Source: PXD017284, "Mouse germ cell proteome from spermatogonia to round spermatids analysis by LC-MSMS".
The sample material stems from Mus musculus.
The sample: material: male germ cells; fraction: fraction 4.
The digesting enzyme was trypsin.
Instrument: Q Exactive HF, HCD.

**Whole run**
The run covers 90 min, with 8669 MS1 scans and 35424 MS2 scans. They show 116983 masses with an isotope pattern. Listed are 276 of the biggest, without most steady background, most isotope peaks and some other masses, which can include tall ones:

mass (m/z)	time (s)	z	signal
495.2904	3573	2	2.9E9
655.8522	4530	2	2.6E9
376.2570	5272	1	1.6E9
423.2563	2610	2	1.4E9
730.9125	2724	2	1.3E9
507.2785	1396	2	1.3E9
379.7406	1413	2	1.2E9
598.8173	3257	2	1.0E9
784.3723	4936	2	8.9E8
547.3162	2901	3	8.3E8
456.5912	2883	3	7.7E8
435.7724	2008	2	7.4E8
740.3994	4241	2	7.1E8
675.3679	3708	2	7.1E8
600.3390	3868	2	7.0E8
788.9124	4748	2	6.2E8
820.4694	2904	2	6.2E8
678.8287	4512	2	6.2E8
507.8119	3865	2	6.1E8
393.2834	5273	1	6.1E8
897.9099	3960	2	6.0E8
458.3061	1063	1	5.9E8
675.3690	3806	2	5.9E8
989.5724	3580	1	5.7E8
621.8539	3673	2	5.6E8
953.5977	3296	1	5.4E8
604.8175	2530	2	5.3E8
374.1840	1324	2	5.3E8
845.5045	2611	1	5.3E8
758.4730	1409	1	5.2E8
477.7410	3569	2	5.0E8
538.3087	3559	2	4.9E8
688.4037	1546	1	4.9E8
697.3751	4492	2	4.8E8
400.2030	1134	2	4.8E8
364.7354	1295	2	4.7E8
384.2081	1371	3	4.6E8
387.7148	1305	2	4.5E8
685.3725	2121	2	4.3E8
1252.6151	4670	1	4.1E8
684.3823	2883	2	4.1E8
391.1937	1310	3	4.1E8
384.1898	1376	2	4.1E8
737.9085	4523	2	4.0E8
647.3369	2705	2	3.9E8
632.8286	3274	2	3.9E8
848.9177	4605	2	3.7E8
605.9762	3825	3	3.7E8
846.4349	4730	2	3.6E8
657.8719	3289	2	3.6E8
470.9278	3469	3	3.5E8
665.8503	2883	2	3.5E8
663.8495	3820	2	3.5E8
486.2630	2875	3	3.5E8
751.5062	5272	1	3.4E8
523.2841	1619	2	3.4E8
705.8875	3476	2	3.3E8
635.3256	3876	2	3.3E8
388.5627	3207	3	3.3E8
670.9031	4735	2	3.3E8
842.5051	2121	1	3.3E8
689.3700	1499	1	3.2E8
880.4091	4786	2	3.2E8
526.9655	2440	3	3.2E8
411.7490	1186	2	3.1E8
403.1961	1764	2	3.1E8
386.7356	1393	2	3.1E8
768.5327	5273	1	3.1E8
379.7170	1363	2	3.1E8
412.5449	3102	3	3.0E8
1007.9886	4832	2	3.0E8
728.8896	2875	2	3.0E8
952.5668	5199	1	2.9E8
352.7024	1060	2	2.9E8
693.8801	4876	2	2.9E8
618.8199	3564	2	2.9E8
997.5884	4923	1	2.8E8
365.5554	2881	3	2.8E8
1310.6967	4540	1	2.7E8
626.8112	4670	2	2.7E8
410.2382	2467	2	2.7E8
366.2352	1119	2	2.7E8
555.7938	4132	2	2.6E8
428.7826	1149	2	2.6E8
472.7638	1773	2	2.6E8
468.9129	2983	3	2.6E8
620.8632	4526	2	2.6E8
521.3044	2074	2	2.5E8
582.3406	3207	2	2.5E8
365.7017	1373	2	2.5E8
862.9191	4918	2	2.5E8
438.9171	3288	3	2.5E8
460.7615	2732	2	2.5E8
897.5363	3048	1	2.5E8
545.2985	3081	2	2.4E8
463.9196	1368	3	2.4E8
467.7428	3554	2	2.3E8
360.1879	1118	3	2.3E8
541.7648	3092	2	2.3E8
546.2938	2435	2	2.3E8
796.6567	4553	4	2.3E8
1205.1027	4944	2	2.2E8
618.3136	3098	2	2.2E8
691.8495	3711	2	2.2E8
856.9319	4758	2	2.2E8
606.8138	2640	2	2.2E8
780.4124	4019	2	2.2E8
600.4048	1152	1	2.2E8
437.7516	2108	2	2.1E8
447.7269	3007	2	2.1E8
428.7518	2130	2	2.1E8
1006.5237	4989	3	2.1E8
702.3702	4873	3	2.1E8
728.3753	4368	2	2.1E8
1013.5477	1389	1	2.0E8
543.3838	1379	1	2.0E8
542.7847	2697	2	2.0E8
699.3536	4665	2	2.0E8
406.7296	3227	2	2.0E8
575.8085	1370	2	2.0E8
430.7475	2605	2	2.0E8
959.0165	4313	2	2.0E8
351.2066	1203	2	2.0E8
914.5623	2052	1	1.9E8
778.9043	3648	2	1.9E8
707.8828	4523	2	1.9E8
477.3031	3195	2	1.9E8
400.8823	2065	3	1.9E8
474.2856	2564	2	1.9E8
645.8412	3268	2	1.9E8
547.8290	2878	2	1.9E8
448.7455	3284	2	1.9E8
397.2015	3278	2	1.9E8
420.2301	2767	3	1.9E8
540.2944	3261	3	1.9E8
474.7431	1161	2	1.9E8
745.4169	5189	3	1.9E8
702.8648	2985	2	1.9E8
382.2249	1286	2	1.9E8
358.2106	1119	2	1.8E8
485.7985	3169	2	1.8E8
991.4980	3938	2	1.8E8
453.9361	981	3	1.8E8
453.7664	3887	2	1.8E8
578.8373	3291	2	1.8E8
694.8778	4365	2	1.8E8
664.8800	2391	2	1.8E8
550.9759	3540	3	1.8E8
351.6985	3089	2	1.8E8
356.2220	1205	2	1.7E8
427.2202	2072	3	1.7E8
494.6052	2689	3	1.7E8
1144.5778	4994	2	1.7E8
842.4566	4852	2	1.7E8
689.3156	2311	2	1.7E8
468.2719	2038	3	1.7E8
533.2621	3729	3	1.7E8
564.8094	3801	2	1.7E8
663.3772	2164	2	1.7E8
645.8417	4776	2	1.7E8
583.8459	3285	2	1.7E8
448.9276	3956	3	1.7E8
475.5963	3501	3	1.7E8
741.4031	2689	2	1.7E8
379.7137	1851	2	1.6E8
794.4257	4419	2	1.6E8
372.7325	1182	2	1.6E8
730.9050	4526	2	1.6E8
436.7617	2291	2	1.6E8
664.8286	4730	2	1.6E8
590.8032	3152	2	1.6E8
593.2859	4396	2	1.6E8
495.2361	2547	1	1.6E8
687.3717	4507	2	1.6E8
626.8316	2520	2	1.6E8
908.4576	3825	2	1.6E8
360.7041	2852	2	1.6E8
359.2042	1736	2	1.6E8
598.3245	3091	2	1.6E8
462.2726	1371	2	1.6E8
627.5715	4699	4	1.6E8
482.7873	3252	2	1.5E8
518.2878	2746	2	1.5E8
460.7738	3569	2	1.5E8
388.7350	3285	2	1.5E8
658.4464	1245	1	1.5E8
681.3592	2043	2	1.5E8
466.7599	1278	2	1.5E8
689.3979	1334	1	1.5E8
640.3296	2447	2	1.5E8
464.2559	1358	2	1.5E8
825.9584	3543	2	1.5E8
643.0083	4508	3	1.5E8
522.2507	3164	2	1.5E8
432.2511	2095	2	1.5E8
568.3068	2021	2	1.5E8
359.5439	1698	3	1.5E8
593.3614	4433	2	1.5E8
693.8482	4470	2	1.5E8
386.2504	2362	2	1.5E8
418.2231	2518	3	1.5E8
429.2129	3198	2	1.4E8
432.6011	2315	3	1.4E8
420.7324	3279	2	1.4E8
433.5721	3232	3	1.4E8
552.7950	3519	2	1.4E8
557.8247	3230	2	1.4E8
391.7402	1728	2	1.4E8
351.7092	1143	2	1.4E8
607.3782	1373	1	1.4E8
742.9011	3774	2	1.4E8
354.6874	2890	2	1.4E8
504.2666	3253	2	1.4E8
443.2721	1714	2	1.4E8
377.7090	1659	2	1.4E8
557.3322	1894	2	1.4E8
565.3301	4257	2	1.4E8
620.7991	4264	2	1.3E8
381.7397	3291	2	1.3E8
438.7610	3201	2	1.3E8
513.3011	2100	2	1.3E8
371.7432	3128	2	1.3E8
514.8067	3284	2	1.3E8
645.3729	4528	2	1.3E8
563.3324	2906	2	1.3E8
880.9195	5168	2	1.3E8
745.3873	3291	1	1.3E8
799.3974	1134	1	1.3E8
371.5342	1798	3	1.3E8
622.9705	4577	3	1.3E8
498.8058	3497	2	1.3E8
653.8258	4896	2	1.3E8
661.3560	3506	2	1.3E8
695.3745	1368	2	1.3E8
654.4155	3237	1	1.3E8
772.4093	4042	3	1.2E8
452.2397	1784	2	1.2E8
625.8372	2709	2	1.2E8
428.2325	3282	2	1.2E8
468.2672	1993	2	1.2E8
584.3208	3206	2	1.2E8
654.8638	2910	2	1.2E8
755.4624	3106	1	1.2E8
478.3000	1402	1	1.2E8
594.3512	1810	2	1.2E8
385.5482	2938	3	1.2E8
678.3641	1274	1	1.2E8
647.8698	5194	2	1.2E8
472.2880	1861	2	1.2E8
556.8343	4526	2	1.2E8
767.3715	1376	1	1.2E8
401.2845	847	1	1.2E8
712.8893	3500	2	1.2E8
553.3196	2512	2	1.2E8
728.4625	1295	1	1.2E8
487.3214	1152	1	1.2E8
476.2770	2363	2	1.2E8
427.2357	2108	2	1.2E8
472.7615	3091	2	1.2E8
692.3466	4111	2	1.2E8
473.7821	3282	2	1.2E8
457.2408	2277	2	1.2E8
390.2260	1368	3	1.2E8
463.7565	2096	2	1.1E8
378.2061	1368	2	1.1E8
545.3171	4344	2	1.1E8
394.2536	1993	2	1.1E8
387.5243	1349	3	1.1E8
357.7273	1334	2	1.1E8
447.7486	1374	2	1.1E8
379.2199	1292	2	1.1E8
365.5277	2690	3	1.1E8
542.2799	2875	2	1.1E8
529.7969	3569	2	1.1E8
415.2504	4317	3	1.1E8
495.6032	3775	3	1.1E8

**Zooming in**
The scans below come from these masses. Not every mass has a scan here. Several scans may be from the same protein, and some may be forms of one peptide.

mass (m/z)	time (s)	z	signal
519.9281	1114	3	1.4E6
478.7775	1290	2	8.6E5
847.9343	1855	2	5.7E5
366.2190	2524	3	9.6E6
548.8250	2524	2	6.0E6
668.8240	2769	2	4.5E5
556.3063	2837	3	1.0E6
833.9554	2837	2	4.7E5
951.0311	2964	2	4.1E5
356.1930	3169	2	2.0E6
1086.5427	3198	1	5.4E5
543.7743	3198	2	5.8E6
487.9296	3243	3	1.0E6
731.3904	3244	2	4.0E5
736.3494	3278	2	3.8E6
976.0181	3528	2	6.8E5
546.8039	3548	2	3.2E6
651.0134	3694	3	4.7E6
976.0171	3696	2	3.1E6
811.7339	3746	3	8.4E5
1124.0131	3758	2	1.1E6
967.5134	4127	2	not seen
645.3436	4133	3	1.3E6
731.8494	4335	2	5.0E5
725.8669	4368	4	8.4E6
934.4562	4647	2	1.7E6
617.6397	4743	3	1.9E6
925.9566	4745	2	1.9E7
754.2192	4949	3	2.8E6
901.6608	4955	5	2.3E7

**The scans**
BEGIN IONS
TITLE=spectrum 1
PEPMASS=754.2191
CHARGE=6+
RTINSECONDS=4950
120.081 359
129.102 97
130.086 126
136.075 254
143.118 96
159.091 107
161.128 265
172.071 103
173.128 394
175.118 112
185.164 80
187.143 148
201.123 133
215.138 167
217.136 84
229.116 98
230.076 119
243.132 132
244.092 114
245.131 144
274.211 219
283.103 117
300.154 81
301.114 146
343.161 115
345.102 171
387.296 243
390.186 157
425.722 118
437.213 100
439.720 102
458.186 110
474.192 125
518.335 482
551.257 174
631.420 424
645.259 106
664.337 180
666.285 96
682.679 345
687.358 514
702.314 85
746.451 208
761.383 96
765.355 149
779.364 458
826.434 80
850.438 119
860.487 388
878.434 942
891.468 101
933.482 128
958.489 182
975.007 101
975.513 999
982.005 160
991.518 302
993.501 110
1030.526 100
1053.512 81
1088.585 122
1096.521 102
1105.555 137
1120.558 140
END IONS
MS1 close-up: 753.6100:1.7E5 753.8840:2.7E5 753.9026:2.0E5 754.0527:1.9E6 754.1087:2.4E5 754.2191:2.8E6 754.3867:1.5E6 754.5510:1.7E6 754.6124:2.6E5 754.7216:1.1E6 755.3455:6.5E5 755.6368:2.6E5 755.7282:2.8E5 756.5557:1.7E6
Suggested sequence: NLLEM[+15.9949]TFEC[+57.0215]QNLGKLTTVQIGHDNSGLLAKWLVDC[+57.0215]VMVR at M+1
Est. probability: 25%
Close rivals: N[+0.9840]LLEM[+15.9949]TFEC[+57.0215]QNLGKLTTVQIGHDNSGLLAKWLVDC[+57.0215]VMVR, probability 25%
A deamidated peptide is hard to tell from a heavier isotope of the unmodified one.
From: DENN domain-containing protein 5B (Dennd5b, A2RSQ0), if the peptide is right
Annotation (best match):
  664.337 y5
  779.364 y6 +D
  390.186 y6++
  878.434 y7 +V
  439.720 y7++
  991.518 y8 +L
  120.081 F immonium
  159.091 W immonium

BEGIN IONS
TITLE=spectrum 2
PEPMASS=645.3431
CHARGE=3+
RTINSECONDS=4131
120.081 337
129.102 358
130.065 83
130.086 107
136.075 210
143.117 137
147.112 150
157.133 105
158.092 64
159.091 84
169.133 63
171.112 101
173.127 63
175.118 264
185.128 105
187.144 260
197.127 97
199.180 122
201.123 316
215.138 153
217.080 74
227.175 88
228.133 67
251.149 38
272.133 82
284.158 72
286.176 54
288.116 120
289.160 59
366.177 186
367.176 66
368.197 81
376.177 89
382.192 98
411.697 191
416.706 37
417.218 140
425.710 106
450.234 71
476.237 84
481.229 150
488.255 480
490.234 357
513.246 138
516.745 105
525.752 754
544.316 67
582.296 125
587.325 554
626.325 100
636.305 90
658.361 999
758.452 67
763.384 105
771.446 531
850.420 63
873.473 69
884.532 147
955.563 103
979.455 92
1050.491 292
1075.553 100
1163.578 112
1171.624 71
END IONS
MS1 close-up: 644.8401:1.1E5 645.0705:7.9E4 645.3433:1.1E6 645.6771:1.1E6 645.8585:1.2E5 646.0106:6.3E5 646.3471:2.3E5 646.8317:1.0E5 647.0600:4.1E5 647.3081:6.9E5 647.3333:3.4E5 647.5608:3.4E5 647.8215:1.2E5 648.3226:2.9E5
Suggested sequence: DIHFLHSEALLAVAQNR
Est. probability: 99%
From: WD repeat-containing protein 46 (Wdr46, Q9Z0H1)
Annotation:
  175.118 y1 +R
  289.160 y2 +N
  417.218 y3 +Q
  488.255 y4 +A
  587.325 y5 +V
  658.361 y6 +A
  771.446 y7 +L
  884.532 y8 +L
  955.563 y9 +A
  1171.624 y11 +SE
  366.177 b3 +DIH
  513.246 b4 +F
  626.325 b5 +L
  763.384 b6 +H
  382.192 b6++
  850.420 b7 +S
  425.710 b7++
  979.455 b8 +E
  490.234 b8++
  1050.491 b9 +A
  525.752 b9++
  1163.578 b10 +L
  582.296 b10++
  158.092 y1-NH3
  272.133 y2-NH3
  416.706 b7-H2O++
  481.229 b8-H2O++
  516.745 b9-H2O++
  201.123 a2
  143.117 int(AV-CO)
  157.133 int(AL-CO)
  171.112 int(AV)
  185.128 int(AL)
  199.180 int(LL-CO)
  217.080 int(SE)
  227.175 int(LL)
  251.149 int(IH)
  288.116 int(SEA)
  120.081 F immonium

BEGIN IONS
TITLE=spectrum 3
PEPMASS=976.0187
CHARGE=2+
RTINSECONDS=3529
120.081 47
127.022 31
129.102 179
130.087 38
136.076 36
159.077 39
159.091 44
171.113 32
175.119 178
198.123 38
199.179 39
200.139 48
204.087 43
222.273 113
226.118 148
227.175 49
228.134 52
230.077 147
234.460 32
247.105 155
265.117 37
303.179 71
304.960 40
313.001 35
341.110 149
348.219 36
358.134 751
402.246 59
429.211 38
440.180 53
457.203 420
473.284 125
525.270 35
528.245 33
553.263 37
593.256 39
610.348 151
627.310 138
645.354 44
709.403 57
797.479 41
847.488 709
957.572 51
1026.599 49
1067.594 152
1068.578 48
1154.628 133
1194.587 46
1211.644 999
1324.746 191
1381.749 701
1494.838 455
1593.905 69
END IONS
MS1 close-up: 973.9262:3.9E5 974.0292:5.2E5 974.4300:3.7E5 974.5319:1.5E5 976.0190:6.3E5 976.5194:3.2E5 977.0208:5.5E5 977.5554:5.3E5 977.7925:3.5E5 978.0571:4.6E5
Suggested sequence: NN[+0.9840]QVLGIGSGSTIVHAVQR
Est. probability: 80%
Close rivals: N[+0.9840]NQVLGIGSGSTIVHAVQR, probability 20%
The doubt is over which residue is modified.
From: Ribose-5-phosphate isomerase (Rpia, P47968)
Annotation (best match):
  175.119 y1 +R
  303.179 y2 +Q
  402.246 y3 +V
  473.284 y4 +A
  610.348 y5 +H
  709.403 y6 +V
  1067.594 y10
  1154.628 y11 +S
  1211.644 y12 +G
  1324.746 y13 +I
  1381.749 y14 +G
  1494.838 y15 +L
  1593.905 y16 +V
  230.077 b2 +NN[+0.9840]
  358.134 b3 +Q
  457.203 b4 +V
  627.310 b6 +LG
  341.110 b3-NH3
  440.180 b4-NH3
  553.263 b5-NH3
  429.211 a4
  171.113 int(LG)
  200.139 int(QV-CO)
  228.134 int(QV)

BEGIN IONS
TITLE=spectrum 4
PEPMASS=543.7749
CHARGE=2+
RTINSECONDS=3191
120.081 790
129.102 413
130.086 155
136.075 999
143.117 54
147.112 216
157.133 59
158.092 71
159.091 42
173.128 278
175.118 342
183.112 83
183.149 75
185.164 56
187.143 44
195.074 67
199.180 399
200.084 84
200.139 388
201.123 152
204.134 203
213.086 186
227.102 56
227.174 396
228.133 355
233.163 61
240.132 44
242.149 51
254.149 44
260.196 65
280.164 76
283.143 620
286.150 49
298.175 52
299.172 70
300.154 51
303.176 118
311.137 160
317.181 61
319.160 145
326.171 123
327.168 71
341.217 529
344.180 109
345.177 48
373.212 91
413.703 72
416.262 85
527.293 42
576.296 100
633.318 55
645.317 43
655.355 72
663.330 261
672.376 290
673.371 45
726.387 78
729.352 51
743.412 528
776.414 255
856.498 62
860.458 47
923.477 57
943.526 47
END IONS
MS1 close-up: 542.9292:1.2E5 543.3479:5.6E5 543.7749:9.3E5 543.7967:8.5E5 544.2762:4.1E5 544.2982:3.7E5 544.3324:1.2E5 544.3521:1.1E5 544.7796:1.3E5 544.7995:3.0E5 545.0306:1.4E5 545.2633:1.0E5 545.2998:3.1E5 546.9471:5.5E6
Suggested sequence: YFLSGSLDGK
Est. probability: 99%
From: WD repeat-containing protein 44 (Wdr44, Q6NVE8)
Annotation:
  147.112 y1 +K
  204.134 y2 +G
  319.160 y3 +D
  576.296 y6 +GSL
  663.330 y7 +S
  776.414 y8 +L
  923.477 y9 +F
  311.137 b2 +YF
  129.102 y1-H2O
  130.086 y1-NH3
  645.317 y7-H2O
  283.143 a2
  345.177 int(LSGS)
  120.081 F immonium
  136.075 Y immonium

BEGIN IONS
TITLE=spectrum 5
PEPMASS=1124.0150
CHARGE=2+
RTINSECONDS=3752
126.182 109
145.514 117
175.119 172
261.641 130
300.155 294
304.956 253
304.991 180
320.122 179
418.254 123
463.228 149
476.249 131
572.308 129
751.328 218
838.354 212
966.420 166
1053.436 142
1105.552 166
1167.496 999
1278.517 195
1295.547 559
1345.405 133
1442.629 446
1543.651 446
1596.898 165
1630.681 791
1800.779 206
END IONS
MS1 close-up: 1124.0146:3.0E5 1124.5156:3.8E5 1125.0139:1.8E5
Suggested sequence: LADFGLSTFQGGSQSGSGSGSGSR
Est. probability: 99%
From: Receptor-interacting serine/threonine-protein kinase 3 (Ripk3, Q9QZL0)
Annotation:
  175.119 y1 +R
  463.228 y5
  751.328 y9
  838.354 y10 +S
  966.420 y11 +Q
  1053.436 y12 +S
  1167.496 y14 +GG
  1295.547 y15 +Q
  1442.629 y16 +F
  1543.651 y17 +T
  1630.681 y18 +S
  1800.779 y20 +GL
  300.155 b3 +LAD
  1278.517 y15-NH3
  320.122 int(DFG)

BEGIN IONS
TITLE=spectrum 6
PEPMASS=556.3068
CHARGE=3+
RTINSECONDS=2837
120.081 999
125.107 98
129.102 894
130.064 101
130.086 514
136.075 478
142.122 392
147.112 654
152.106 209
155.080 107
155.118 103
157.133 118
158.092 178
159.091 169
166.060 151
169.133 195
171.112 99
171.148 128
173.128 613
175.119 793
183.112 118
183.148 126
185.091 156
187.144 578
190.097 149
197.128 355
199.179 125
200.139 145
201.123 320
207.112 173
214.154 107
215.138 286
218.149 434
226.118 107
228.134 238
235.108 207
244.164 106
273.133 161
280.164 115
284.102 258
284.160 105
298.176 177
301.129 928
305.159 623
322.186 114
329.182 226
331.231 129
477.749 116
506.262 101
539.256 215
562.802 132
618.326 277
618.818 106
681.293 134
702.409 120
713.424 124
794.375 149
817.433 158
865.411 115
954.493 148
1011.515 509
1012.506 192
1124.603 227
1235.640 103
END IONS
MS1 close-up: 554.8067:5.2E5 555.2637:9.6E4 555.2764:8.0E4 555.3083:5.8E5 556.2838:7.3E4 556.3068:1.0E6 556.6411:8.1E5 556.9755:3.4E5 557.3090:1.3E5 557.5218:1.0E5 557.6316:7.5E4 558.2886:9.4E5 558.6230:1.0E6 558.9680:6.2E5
Suggested sequence: LTTVQIGHDNSGLLAK
Est. probability: 99%
From: DENN domain-containing protein 5B (Dennd5b, A2RSQ0)
Annotation:
  147.112 y1 +K
  218.149 y2 +A
  331.231 y3 +L
  702.409 y7
  817.433 y8 +D
  954.493 y9 +H
  477.749 y9++
  1011.515 y10 +G
  506.262 y10++
  1124.603 y11 +I
  562.802 y11++
  215.138 b2 +LT
  713.424 b7
  129.102 y1-H2O
  130.086 y1-NH3
  200.139 y2-H2O
  201.123 y2-NH3
  1235.640 y12-NH3
  618.326 y12-NH3++
  197.128 b2-H2O
  298.176 b3-H2O
  187.144 a2
  329.182 int(TVQ)

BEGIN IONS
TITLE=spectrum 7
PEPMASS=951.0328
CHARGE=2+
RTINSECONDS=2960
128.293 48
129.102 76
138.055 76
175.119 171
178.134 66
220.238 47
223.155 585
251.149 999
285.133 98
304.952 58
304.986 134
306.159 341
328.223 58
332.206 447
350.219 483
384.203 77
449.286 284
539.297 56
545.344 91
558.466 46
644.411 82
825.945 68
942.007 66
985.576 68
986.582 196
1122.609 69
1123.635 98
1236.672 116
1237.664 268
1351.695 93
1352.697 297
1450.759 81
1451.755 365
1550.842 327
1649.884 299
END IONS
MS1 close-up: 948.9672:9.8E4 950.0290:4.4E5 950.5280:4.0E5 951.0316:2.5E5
Suggested sequence: HLVVVDN[+0.9840]HNQVVGLVTR at M+1
Est. probability: 50%
Close rivals: HLVVVDNHNQVVGLVTR at M+2, probability 25%; HLVVVDNHN[+0.9840]QVVGLVTR at M+1, probability 10%
A deamidated peptide is hard to tell from a heavier isotope of the unmodified one.
From: H(+)/Cl(-) exchange transporter 7 (Clcn7, O70496)
Annotation (best match):
  175.119 y1 +R
  545.344 y5
  644.411 y6 +V
  985.576 y9 +NQV
  1237.664 y11 +N[+0.9840]H
  1352.697 y12 +D
  1451.755 y13 +V
  1550.842 y14 +V
  1649.884 y15 +V
  251.149 b2 +HL
  350.219 b3 +V
  449.286 b4 +V
  332.206 b3-H2O
  223.155 a2
  942.007 p-NH3++
  986.582 y9 M+1

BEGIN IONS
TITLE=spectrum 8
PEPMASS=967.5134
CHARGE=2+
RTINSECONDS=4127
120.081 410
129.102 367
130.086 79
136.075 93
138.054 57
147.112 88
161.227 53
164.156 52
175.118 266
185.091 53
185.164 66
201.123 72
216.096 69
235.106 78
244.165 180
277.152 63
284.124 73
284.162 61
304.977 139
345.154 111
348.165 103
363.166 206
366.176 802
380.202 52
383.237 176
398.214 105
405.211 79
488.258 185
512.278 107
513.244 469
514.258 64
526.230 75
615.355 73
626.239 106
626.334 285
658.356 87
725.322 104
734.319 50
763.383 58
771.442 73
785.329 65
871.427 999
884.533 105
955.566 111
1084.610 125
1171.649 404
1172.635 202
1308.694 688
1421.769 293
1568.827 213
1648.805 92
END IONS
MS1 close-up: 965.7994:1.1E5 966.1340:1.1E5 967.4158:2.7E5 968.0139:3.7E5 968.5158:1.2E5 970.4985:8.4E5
Same neutral mass as scan 2, at another charge and at about the same time. Shared peaks include scan 2's b6, y1, y4, y6, y7, y8, y9 and y11.
Suggested sequence: DIHFLHSEALLAVAQNR
Est. probability: 99%
From: WD repeat-containing protein 46 (Wdr46, Q9Z0H1)
Annotation:
  175.118 y1 +R
  488.258 y4 +AQN
  658.356 y6 +AV
  771.442 y7 +L
  884.533 y8 +L
  955.566 y9 +A
  1084.610 y10 +E
  1171.649 y11 +S
  1308.694 y12 +H
  1421.769 y13 +L
  1568.827 y14 +F
  366.176 b3 +DIH
  513.244 b4 +F
  626.334 b5 +L
  763.383 b6 +H
  348.165 b3-H2O
  201.123 a2
  120.081 F immonium

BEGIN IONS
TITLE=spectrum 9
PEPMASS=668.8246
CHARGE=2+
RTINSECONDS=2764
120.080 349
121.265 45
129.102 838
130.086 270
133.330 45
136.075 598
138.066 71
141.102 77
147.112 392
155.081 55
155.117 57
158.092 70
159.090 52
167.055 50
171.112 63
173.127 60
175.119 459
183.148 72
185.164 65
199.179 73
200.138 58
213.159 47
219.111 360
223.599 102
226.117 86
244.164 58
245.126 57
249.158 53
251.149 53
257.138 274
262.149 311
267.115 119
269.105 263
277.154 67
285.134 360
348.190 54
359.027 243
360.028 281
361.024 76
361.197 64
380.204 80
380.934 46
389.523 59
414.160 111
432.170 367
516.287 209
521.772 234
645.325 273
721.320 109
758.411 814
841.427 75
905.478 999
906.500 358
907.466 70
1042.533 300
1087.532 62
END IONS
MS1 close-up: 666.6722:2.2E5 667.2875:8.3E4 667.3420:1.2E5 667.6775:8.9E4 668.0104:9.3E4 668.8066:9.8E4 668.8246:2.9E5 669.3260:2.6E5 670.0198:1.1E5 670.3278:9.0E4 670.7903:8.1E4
Suggested sequence: YMHFLENQVR
Est. probability: 99%
From: DENN domain-containing protein 11 (Dennd11, Q3UHG7)
Annotation:
  175.119 y1 +R
  516.287 y4 +NQV
  645.325 y5 +E
  758.411 y6 +L
  905.478 y7 +F
  1042.533 y8 +H
  521.772 y8++
  432.170 b3 +YMH
  158.092 y1-NH3
  414.160 b3-H2O
  267.115 a2
  257.138 int(HF-CO)
  269.105 int(MH)
  285.134 int(HF)
  120.080 F immonium
  136.075 Y immonium

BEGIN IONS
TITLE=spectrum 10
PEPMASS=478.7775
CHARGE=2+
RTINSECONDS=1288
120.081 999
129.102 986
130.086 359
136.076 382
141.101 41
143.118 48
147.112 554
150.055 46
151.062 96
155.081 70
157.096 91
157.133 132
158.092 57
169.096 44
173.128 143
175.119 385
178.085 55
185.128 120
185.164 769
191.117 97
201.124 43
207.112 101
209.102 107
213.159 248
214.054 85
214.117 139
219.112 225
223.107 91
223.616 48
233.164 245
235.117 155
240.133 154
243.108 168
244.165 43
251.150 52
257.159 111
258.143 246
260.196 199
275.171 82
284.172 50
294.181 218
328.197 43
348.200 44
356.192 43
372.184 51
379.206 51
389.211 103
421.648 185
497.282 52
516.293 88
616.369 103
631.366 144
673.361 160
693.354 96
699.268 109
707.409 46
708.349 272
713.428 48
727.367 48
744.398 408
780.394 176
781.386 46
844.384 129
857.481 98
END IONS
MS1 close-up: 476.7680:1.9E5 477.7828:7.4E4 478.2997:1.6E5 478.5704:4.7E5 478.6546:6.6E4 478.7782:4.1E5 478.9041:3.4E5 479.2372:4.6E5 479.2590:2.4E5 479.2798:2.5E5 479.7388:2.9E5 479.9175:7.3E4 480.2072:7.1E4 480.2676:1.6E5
Suggested sequence: VLAGNLNQK
Est. probability: 99%
From: Predicted gene, 17266 (Gm17266, A0A494BAC1)
Annotation:
  147.112 y1 +K
  275.171 y2 +Q
  389.211 y3 +N
  673.361 y6 +GNL
  744.398 y7 +A
  857.481 y8 +L
  213.159 b2 +VL
  129.102 y1-H2O
  130.086 y1-NH3
  257.159 y2-H2O
  258.143 y2-NH3
  372.184 y3-NH3
  727.367 y7-NH3
  185.164 a2
  243.108 int(AGN)
  356.192 int(LNQ)

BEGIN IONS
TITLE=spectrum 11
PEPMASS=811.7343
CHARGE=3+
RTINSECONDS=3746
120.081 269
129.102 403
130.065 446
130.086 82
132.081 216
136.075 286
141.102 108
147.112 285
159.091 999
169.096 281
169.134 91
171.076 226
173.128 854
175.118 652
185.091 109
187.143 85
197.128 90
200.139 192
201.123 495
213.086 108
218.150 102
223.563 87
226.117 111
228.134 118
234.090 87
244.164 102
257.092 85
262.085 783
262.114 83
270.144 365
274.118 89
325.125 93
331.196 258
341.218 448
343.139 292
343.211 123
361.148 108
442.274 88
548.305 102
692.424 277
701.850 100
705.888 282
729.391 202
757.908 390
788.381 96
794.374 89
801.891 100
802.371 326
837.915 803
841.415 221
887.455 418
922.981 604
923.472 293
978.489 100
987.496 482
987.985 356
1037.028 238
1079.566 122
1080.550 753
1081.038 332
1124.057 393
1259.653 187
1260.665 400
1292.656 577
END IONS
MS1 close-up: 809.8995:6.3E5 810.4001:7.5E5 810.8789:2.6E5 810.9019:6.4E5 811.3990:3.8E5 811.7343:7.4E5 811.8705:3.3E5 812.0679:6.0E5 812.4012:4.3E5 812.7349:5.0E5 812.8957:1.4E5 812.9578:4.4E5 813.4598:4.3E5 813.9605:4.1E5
Suggested sequence: WSSVEAVC[+57.0215]GYGSQEALPLRPAR
Est. probability: 99%
From: TAF6-like RNA polymerase II p300/CBP-associated factor-associated factor 65 kDa subunit 6L (Taf6l, Q8R2K4)
Annotation:
  175.118 y1 +R
  343.211 y3 +PA
  729.391 y13++
  757.908 y14++ +G
  837.915 y15++ +C[+57.0215]
  887.455 y16++ +V
  922.981 y17++ +A
  987.496 y18++ +E
  1037.028 y19++ +V
  1080.550 y20++ +S
  1124.057 y21++ +S
  274.118 b2 +WS
  361.148 b3 +S
  692.424 y6-NH3
  978.489 y18-H2O++
  343.139 b3-H2O
  141.102 int(PA-CO)
  169.096 int(PA)
  136.075 Y immonium
  159.091 W immonium

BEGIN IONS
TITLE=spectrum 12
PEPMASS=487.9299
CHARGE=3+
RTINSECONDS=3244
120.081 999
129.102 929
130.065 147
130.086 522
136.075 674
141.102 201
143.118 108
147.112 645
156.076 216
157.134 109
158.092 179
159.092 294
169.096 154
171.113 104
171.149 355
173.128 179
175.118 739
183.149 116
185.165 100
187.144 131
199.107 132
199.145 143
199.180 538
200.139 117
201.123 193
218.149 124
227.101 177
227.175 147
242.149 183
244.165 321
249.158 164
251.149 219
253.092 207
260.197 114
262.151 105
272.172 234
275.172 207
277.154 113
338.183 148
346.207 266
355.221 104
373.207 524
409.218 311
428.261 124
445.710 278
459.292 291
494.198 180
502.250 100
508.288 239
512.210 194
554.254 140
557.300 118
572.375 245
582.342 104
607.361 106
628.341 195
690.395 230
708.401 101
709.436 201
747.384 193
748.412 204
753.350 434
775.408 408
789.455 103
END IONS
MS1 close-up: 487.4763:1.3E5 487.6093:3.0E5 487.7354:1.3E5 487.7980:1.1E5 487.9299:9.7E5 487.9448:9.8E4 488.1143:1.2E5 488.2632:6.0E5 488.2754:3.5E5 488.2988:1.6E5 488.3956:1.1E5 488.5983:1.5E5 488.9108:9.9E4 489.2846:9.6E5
Suggested sequence: HN[+0.9840]ATSLQHLLAGAK
Est. probability: 98%
From: N-alpha-acetyltransferase 16, NatA auxiliary subunit (Naa16, Q9DBB4)
Annotation:
  147.112 y1 +K
  218.149 y2 +A
  275.172 y3 +G
  346.207 y4 +A
  459.292 y5 +L
  572.375 y6 +L
  709.436 y7 +H
  355.221 y7++
  253.092 b2 +HN[+0.9840]
  512.210 b5 +ATS
  753.350 b7 +LQ
  445.710 b8++ +H
  502.250 b9++ +L
  129.102 y1-H2O
  130.086 y1-NH3
  200.139 y2-H2O
  201.123 y2-NH3
  494.198 b5-H2O
  242.149 int(LAG)
  373.207 int(ATSL)

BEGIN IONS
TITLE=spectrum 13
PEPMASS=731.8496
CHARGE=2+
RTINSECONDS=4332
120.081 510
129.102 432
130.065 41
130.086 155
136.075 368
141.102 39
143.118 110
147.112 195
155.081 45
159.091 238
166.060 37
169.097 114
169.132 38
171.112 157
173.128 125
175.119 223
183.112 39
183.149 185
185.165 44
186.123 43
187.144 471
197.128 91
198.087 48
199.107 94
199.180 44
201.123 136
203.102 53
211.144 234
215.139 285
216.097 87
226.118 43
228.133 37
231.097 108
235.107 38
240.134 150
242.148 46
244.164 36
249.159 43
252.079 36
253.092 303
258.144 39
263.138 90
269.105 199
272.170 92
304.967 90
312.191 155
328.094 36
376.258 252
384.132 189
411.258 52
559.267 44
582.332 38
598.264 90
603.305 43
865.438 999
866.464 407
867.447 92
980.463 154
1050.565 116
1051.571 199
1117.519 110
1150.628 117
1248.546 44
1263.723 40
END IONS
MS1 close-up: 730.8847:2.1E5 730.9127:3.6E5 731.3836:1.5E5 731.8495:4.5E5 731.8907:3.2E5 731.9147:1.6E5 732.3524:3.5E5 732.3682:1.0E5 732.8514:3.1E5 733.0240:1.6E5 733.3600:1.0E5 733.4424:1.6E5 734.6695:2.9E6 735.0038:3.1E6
Suggested sequence: TIMHDPFAMRPF
Est. probability: 70%
From: Phosphoenolpyruvate carboxykinase [GTP], mitochondrial (Pck2, Q8BH04), if the peptide is right
Annotation:
  263.138 y2 +PF
  865.438 y7
  980.463 y8 +D
  1117.519 y9 +H
  559.267 y9++
  1248.546 y10 +M
  215.139 b2 +TI
  598.264 b5 +MHD
  197.128 b2-H2O
  187.144 a2
  384.132 int(MHD)
  603.305 int(PFAMR)
  120.081 F immonium

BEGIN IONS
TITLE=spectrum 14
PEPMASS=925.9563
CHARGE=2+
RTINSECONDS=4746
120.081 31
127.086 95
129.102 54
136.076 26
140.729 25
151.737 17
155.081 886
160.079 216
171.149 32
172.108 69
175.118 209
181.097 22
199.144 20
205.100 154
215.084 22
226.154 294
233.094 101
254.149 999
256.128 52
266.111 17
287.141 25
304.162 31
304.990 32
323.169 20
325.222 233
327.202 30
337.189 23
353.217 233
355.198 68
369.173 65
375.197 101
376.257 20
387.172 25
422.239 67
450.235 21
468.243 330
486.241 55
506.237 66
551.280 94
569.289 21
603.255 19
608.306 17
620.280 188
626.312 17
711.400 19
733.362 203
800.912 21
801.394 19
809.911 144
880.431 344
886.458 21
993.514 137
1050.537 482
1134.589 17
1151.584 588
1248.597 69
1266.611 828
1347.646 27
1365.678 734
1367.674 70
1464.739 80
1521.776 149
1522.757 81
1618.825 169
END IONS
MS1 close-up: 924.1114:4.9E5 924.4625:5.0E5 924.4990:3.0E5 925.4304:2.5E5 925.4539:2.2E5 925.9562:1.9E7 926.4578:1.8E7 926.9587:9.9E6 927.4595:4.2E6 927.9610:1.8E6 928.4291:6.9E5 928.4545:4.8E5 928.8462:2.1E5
Suggested sequence: MTPGVVDTGLFINMAER
Est. probability: 99%
From: Ribose-5-phosphate isomerase (Rpia, P47968)
Annotation:
  175.118 y1 +R
  304.162 y2 +E
  375.197 y3 +A
  506.237 y4 +M
  620.280 y5 +N
  733.362 y6 +I
  880.431 y7 +F
  993.514 y8 +L
  1050.537 y9 +G
  1151.584 y10 +T
  1266.611 y11 +D
  1365.678 y12 +V
  1464.739 y13 +V
  1521.776 y14 +G
  1618.825 y15 +P
  809.911 y15++
  233.094 b2 +MT
  387.172 b4 +PG
  486.241 b5 +V
  603.255 y5-NH3
  1248.597 y11-H2O
  800.912 y15-H2O++
  215.084 b2-H2O
  205.100 a2
  127.086 int(PG-CO)
  155.081 int(PG)
  171.149 int(VV-CO)
  199.144 int(VV)
  254.149 int(PGV)
  256.128 int(TPG)
  353.217 int(PGVV)
  355.198 int(TPGV)
  468.243 int(PGVVD)
  569.289 int(PGVVDT)
  120.081 F immonium

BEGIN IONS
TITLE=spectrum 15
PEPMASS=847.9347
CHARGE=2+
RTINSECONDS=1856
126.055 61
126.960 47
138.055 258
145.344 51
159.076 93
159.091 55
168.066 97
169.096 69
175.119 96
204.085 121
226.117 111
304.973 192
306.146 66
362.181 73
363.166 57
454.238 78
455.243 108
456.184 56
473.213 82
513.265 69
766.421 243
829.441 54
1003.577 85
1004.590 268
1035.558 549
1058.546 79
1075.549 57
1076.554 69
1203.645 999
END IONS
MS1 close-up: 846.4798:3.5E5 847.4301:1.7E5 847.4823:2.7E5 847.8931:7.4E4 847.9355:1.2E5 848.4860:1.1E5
Suggested sequence: FGTGQPAPTAPRPPGDK at M+1
Est. probability: 90%
From: TAF6-like RNA polymerase II p300/CBP-associated factor-associated factor 65 kDa subunit 6L (Taf6l, Q8R2K4)
Annotation:
  513.265 y5
  766.421 y7 +PR
  1035.558 y10 +PTA
  1203.645 y12 +PA
  306.146 b3 +FGT
  363.166 b4 +G
  473.213 b5-H2O
  159.076 int(GT)
  169.096 int(PA)
  226.117 int(QP)

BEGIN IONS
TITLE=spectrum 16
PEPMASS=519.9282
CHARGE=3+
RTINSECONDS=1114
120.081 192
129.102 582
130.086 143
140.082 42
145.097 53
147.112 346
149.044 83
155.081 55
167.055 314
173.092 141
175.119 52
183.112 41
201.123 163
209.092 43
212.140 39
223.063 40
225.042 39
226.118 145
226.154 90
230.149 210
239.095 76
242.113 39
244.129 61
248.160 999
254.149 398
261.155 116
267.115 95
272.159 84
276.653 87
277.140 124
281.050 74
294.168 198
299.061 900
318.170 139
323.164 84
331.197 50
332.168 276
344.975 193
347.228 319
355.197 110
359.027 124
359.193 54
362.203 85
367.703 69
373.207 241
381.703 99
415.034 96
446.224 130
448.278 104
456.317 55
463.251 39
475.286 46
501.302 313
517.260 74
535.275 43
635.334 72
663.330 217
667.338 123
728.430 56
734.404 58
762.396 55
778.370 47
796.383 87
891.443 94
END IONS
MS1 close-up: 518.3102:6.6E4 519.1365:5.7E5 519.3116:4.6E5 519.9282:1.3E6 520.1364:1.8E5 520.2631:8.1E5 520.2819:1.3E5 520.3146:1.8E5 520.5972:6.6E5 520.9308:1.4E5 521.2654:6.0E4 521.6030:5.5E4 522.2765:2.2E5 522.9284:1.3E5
Suggested sequence: HRPGSQVEFGTTNK
Est. probability: 99%
From: Protein PRRC2A (Prrc2a, Q7TSC1)
Annotation:
  147.112 y1 +K
  261.155 y2 +N
  362.203 y3 +T
  463.251 y4 +T
  667.338 y6 +FG
  796.383 y7 +E
  294.168 b2 +HR
  535.275 b5 +PGS
  663.330 b6 +Q
  332.168 b6++
  762.396 b7 +V
  381.703 b7++
  891.443 b8 +E
  446.224 b8++
  129.102 y1-H2O
  130.086 y1-NH3
  244.129 y2-NH3
  173.092 y3-NH3++
  778.370 y7-H2O
  277.140 b2-NH3
  373.207 b3-H2O
  517.260 b5-H2O
  323.164 b6-H2O++
  635.334 a6
  734.404 a7
  242.113 int(PGS)
  120.081 F immonium

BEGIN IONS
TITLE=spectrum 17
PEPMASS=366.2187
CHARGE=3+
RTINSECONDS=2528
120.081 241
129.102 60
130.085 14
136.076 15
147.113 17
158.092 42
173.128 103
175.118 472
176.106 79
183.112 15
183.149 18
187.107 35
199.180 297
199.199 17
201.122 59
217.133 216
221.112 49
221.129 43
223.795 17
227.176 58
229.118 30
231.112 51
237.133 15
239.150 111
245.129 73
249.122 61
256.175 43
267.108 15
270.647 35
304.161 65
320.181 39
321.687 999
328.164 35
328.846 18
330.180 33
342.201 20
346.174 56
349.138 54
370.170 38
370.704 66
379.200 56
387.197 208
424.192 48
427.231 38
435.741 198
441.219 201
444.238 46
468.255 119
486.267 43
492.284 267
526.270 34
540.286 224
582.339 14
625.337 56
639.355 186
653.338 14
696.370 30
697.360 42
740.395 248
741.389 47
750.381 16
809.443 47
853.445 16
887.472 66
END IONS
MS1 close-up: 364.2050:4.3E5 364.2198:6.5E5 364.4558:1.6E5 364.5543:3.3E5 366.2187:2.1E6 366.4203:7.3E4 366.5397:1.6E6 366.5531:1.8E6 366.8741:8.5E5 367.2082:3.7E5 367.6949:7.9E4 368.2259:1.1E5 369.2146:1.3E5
Suggested sequence: ILLDVRPDR
Est. probability: 99%
From: RNA helicase (Ddx43, D3Z6P9)
Annotation:
  175.118 y1 +R
  387.197 y3 +PD
  321.687 y5++ +VR
  379.200 y6++ +D
  435.741 y7++ +L
  492.284 y8++ +L
  227.176 b2 +IL
  158.092 y1-NH3
  370.170 y3-NH3
  526.270 y4-NH3
  625.337 y5-NH3
  853.445 y7-NH3
  427.231 y7-NH3++
  199.180 a2
  201.122 int(LD-CO)
  229.118 int(LD)
  256.175 int(VR)
  342.201 int(LLD)
  468.255 int(DVRP)
Probably mixed in: LPFTVVHER, 3+, precursor 366.54. Ions: y2 304.161, y3 441.219, y4 540.286, y5 639.355, y7 887.472

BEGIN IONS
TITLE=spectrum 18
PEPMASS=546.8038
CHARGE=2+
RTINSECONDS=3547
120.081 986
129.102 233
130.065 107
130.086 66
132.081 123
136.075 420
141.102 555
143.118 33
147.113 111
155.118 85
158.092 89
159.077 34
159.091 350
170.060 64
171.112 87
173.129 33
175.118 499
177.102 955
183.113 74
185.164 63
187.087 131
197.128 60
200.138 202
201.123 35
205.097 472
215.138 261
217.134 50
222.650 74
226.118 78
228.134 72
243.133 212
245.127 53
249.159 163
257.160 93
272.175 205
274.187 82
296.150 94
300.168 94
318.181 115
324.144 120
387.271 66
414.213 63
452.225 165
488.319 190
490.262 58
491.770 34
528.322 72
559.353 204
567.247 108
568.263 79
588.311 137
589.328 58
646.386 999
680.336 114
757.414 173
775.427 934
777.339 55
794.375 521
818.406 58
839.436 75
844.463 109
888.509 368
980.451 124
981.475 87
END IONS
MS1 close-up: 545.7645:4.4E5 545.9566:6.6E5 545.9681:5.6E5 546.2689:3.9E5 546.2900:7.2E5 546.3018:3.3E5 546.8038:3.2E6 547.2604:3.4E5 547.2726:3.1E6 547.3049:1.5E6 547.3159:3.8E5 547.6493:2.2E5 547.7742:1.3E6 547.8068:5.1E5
Suggested sequence: GFLESATLVR
Est. probability: 99%
From: Zinc finger protein 672 (Znf672, Q99LH4)
Annotation:
  175.118 y1 +R
  274.187 y2 +V
  387.271 y3 +L
  488.319 y4 +T
  559.353 y5 +A
  646.386 y6 +S
  775.427 y7 +E
  888.509 y8 +L
  205.097 b2 +GF
  318.181 b3 +L
  158.092 y1-NH3
  257.160 y2-NH3
  757.414 y7-H2O
  187.087 b2-H2O
  300.168 b3-H2O
  177.102 a2
  159.077 int(SA)
  197.128 int(TL-H2O)
  215.138 int(TL)
  243.133 int(LE)
  120.081 F immonium

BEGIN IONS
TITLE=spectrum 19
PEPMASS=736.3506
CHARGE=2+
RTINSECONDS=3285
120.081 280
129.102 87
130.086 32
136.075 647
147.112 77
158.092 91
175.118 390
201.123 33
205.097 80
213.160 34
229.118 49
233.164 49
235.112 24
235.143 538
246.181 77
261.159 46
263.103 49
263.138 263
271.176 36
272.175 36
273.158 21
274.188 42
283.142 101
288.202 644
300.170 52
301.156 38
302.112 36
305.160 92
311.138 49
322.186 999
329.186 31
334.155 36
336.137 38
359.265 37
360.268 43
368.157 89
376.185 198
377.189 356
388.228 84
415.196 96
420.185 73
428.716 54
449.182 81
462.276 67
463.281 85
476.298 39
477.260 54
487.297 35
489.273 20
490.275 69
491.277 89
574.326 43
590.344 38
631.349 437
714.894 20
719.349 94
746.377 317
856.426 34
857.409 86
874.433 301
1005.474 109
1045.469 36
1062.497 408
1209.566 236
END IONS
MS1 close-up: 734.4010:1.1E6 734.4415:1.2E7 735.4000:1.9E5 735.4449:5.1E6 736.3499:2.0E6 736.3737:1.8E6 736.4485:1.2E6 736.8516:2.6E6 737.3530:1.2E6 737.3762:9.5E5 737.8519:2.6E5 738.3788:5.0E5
Suggested sequence: VYFGMQDGSVNVR
Est. probability: 99%
From: Ribose-5-phosphate isomerase (Rpia, P47968)
Annotation:
  175.118 y1 +R
  274.188 y2 +V
  388.228 y3 +N
  487.297 y4 +V
  574.326 y5 +S
  631.349 y6 +G
  746.377 y7 +D
  874.433 y8 +Q
  1005.474 y9 +M
  1062.497 y10 +G
  1209.566 y11 +F
  263.138 b2 +VY
  158.092 y1-NH3
  856.426 y8-H2O
  857.409 y8-NH3
  428.716 y8-H2O++
  1045.469 y10-NH3
  235.143 a2
  205.097 int(FG)
  283.142 int(YF-CO)
  311.138 int(YF)
  336.137 int(FGM)
  368.157 int(YFG)
  120.081 F immonium
  136.075 Y immonium

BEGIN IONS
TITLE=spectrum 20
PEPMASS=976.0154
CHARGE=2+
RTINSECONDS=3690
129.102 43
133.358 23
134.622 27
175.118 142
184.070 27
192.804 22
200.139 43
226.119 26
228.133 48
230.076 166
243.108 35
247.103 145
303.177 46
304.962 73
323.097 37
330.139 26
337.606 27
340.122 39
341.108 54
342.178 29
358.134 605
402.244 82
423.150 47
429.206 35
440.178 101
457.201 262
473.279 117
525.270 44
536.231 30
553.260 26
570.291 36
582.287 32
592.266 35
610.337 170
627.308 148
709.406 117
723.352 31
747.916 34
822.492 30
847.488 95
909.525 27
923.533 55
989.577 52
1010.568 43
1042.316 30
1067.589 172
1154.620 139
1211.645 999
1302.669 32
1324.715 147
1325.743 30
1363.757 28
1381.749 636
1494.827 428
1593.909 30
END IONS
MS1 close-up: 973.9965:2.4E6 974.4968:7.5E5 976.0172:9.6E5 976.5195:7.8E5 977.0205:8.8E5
Suggested sequence: NN[+0.9840]QVLGIGSGSTIVHAVQR
Est. probability: 80%
Close rivals: N[+0.9840]NQVLGIGSGSTIVHAVQR, probability 15%
The doubt is over which residue is modified.
From: Ribose-5-phosphate isomerase (Rpia, P47968)
Annotation (best match):
  175.118 y1 +R
  303.177 y2 +Q
  402.244 y3 +V
  473.279 y4 +A
  610.337 y5 +H
  709.406 y6 +V
  822.492 y7 +I
  923.533 y8 +T
  1010.568 y9 +S
  1067.589 y10 +G
  1154.620 y11 +S
  1211.645 y12 +G
  1324.715 y13 +I
  1381.749 y14 +G
  1494.827 y15 +L
  747.916 y15++
  1593.909 y16 +V
  230.076 b2 +NN[+0.9840]
  358.134 b3 +Q
  457.201 b4 +V
  570.291 b5 +L
  627.308 b6 +G
  340.122 b3-H2O
  341.108 b3-NH3
  440.178 b4-NH3
  553.260 b5-NH3
  723.352 b7-NH3
  330.139 a3
  429.206 a4
  200.139 int(QV-CO)
  228.133 int(QV)

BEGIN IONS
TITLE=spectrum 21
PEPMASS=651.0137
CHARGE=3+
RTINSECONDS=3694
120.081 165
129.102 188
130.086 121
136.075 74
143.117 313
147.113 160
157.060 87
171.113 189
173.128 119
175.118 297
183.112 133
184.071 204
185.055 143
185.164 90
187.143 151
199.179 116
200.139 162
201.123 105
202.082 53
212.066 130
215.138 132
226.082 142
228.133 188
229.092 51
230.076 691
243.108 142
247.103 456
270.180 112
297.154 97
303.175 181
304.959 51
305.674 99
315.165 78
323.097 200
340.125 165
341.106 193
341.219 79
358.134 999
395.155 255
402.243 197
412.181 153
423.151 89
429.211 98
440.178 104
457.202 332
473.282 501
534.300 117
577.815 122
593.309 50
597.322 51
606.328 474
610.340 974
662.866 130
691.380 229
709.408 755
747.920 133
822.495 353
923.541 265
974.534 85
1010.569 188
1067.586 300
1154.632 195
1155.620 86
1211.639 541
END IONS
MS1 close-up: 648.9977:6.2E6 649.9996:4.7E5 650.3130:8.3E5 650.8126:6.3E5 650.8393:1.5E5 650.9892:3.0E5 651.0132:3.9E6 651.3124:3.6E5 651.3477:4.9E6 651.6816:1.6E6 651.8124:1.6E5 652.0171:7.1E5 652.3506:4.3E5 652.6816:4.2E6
Suggested sequence: NN[+0.9840]QVLGIGSGSTIVHAVQR
Est. probability: 55%
Close rivals: N[+0.9840]NQVLGIGSGSTIVHAVQR, probability 35%; NNQ[+0.9840]VLGIGSGSTIVHAVQR, probability 5%
The doubt is over which residue is modified.
From: Ribose-5-phosphate isomerase (Rpia, P47968)
Annotation (best match):
  175.118 y1 +R
  303.175 y2 +Q
  402.243 y3 +V
  473.282 y4 +A
  610.340 y5 +H
  305.674 y5++
  709.408 y6 +V
  822.495 y7 +I
  923.541 y8 +T
  1010.569 y9 +S
  1067.586 y10 +G
  534.300 y10++
  1154.632 y11 +S
  577.815 y11++
  1211.639 y12 +G
  606.328 y12++
  662.866 y13++ +I
  691.380 y14++ +G
  747.920 y15++ +L
  230.076 b2 +NN[+0.9840]
  358.134 b3 +Q
  457.202 b4 +V
  593.309 y5-NH3
  597.322 y12-H2O++
  212.066 b2-H2O
  340.125 b3-H2O
  341.106 b3-NH3
  440.178 b4-NH3
  202.082 a2
  429.211 a4
  143.117 int(LG-CO)
  171.113 int(LG)
  187.143 int(TI-CO)
  200.139 int(QV-CO)
  215.138 int(TI)
  228.133 int(QV)
  270.180 int(VLG)
  315.165 int(GIGS)
  341.219 int(QVL)

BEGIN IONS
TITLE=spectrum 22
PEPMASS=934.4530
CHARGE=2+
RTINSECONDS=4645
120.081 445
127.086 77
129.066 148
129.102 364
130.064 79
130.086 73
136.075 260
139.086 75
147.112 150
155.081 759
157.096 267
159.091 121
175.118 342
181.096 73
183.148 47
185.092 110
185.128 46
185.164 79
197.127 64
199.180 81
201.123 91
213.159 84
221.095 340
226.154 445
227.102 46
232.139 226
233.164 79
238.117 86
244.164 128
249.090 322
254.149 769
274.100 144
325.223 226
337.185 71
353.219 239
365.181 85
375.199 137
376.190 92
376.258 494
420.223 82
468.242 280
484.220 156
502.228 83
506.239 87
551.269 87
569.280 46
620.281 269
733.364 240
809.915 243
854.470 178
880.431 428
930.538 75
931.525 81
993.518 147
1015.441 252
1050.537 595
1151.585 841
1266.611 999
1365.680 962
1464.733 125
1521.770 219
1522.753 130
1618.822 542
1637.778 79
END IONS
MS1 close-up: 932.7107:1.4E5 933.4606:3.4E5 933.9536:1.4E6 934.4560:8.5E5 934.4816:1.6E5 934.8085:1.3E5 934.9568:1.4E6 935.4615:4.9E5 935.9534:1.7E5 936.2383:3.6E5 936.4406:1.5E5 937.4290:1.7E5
Suggested sequence: M[+15.9949]TPGVVDTGLFINMAER at M+1
Est. probability: 99%
From: Ribose-5-phosphate isomerase (Rpia, P47968)
Annotation:
  175.118 y1 +R
  375.199 y3 +AE
  506.239 y4 +M
  620.281 y5 +N
  733.364 y6 +I
  880.431 y7 +F
  993.518 y8 +L
  1050.537 y9 +G
  1151.585 y10 +T
  1266.611 y11 +D
  1365.680 y12 +V
  1521.770 y14 +GV
  1618.822 y15 +P
  809.915 y15++
  249.090 b2 +M[+15.9949]T
  502.228 b5 +PGV
  185.092 b2-CH4SO
  484.220 b5-H2O
  221.095 a2
  127.086 int(PG-CO)
  129.102 int(GV-CO)
  155.081 int(PG)
  157.096 int(GV)
  254.149 int(PGV)
  274.100 int(DTG)
  353.219 int(PGVV)
  468.242 int(PGVVD)
  120.081 F immonium

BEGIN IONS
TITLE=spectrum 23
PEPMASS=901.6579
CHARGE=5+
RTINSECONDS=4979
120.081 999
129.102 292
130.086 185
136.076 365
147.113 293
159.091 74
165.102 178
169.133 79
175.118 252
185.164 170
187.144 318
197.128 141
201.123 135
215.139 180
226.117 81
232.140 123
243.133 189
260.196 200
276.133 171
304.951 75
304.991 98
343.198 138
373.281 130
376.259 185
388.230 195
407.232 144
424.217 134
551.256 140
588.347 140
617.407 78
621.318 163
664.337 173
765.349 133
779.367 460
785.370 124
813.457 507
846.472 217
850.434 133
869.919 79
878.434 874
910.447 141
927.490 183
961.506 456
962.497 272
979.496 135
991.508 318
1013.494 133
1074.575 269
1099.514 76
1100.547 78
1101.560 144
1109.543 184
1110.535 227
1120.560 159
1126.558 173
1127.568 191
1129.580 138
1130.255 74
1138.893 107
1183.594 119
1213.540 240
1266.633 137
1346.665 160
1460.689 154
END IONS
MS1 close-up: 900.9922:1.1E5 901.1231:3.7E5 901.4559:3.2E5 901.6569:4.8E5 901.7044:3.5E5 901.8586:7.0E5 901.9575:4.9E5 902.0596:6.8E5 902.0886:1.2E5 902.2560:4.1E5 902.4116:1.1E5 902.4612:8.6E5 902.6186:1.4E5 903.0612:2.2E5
Suggested sequence: NLLEMTFEC[+57.0215]QNLGKLTTVQIGHDNSGLLAKWLVDC[+57.0215]VMVR at M+1
Est. probability: 55%
From: DENN domain-containing protein 5B (Dennd5b, A2RSQ0), if the peptide is right
Annotation:
  175.118 y1 +R
  664.337 y5
  779.367 y6 +D
  878.434 y7 +V
  991.508 y8 +L
  120.081 F immonium
  159.091 W immonium

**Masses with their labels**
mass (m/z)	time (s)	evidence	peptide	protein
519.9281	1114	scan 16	HRPGSQVEFGTTNK	Prrc2a
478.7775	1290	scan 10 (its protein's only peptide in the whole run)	VLAGNLNQK	Predicted gene, 17266 (A0A494BAC1) (rests on one peptide)
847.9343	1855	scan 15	FGTGQPAPTAPRPPGDK at M+1	Taf6l
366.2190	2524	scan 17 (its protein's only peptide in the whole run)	ILLDVRPDR	Ddx43 (rests on one peptide)
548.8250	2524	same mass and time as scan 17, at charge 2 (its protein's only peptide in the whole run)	ILLDVRPDR	Ddx43 (rests on one peptide)
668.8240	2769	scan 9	YMHFLENQVR	Dennd11
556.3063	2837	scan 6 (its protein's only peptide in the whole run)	LTTVQIGHDNSGLLAK	Dennd5b (rests on one peptide)
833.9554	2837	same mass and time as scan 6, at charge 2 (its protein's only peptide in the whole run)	LTTVQIGHDNSGLLAK	Dennd5b (rests on one peptide)
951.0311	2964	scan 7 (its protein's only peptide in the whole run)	HLVVVDN[+0.9840]HNQVVGLVTR at M+1 (uncertain)	Clcn7 (rests on one peptide)
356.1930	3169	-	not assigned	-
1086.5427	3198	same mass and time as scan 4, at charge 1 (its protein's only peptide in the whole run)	YFLSGSLDGK	Wdr44 (rests on one peptide)
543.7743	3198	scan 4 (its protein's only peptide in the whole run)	YFLSGSLDGK	Wdr44 (rests on one peptide)
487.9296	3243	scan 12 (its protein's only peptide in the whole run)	HN[+0.9840]ATSLQHLLAGAK	Naa16 (rests on one peptide)
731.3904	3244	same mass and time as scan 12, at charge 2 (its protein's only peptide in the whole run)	HN[+0.9840]ATSLQHLLAGAK	Naa16 (rests on one peptide)
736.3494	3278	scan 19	VYFGMQDGSVNVR	Rpia
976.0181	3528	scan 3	NN[+0.9840]QVLGIGSGSTIVHAVQR (site uncertain)	Rpia
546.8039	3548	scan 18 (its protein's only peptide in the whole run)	GFLESATLVR	Znf672 (rests on one peptide)
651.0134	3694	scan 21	NN[+0.9840]QVLGIGSGSTIVHAVQR (site uncertain)	Rpia
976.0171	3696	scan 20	NN[+0.9840]QVLGIGSGSTIVHAVQR (site uncertain)	Rpia
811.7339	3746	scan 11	WSSVEAVC[+57.0215]GYGSQEALPLRPAR	Taf6l
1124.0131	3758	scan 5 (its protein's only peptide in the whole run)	LADFGLSTFQGGSQSGSGSGSGSR	Ripk3 (rests on one peptide)
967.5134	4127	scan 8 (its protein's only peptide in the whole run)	DIHFLHSEALLAVAQNR	Wdr46 (rests on one peptide)
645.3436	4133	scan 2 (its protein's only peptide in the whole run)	DIHFLHSEALLAVAQNR	Wdr46 (rests on one peptide)
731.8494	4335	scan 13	TIMHDPFAMRPF (uncertain)	Pck2, if the peptide is right
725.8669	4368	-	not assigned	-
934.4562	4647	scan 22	M[+15.9949]TPGVVDTGLFINMAER at M+1	Rpia
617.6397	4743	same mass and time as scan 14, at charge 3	MTPGVVDTGLFINMAER	Rpia
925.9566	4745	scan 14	MTPGVVDTGLFINMAER	Rpia
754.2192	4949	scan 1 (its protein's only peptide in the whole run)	NLLEM[+15.9949]TFEC[+57.0215]QNLGKLTTVQIGHDNSGLLAKWLVDC[+57.0215]VMVR at M+1 (only a guess)	Dennd5b, if the peptide is right (rests on one peptide)
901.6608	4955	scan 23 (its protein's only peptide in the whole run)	NLLEMTFEC[+57.0215]QNLGKLTTVQIGHDNSGLLAKWLVDC[+57.0215]VMVR at M+1 (uncertain)	Dennd5b, if the peptide is right (rests on one peptide)

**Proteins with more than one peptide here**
- Scans 3, 14, 19, 20, 21 and 22: 3 peptides of Ribose-5-phosphate isomerase (Rpia, P47968). These scans cover residues 89-107 and 270-299 of its 303 residues.
- Scans 11 and 15: 2 peptides of TAF6-like RNA polymerase II p300/CBP-associated factor-associated factor 65 kDa subunit 6L (Taf6l, Q8R2K4). These scans cover residues 74-95 and 455-471 of its 616 residues.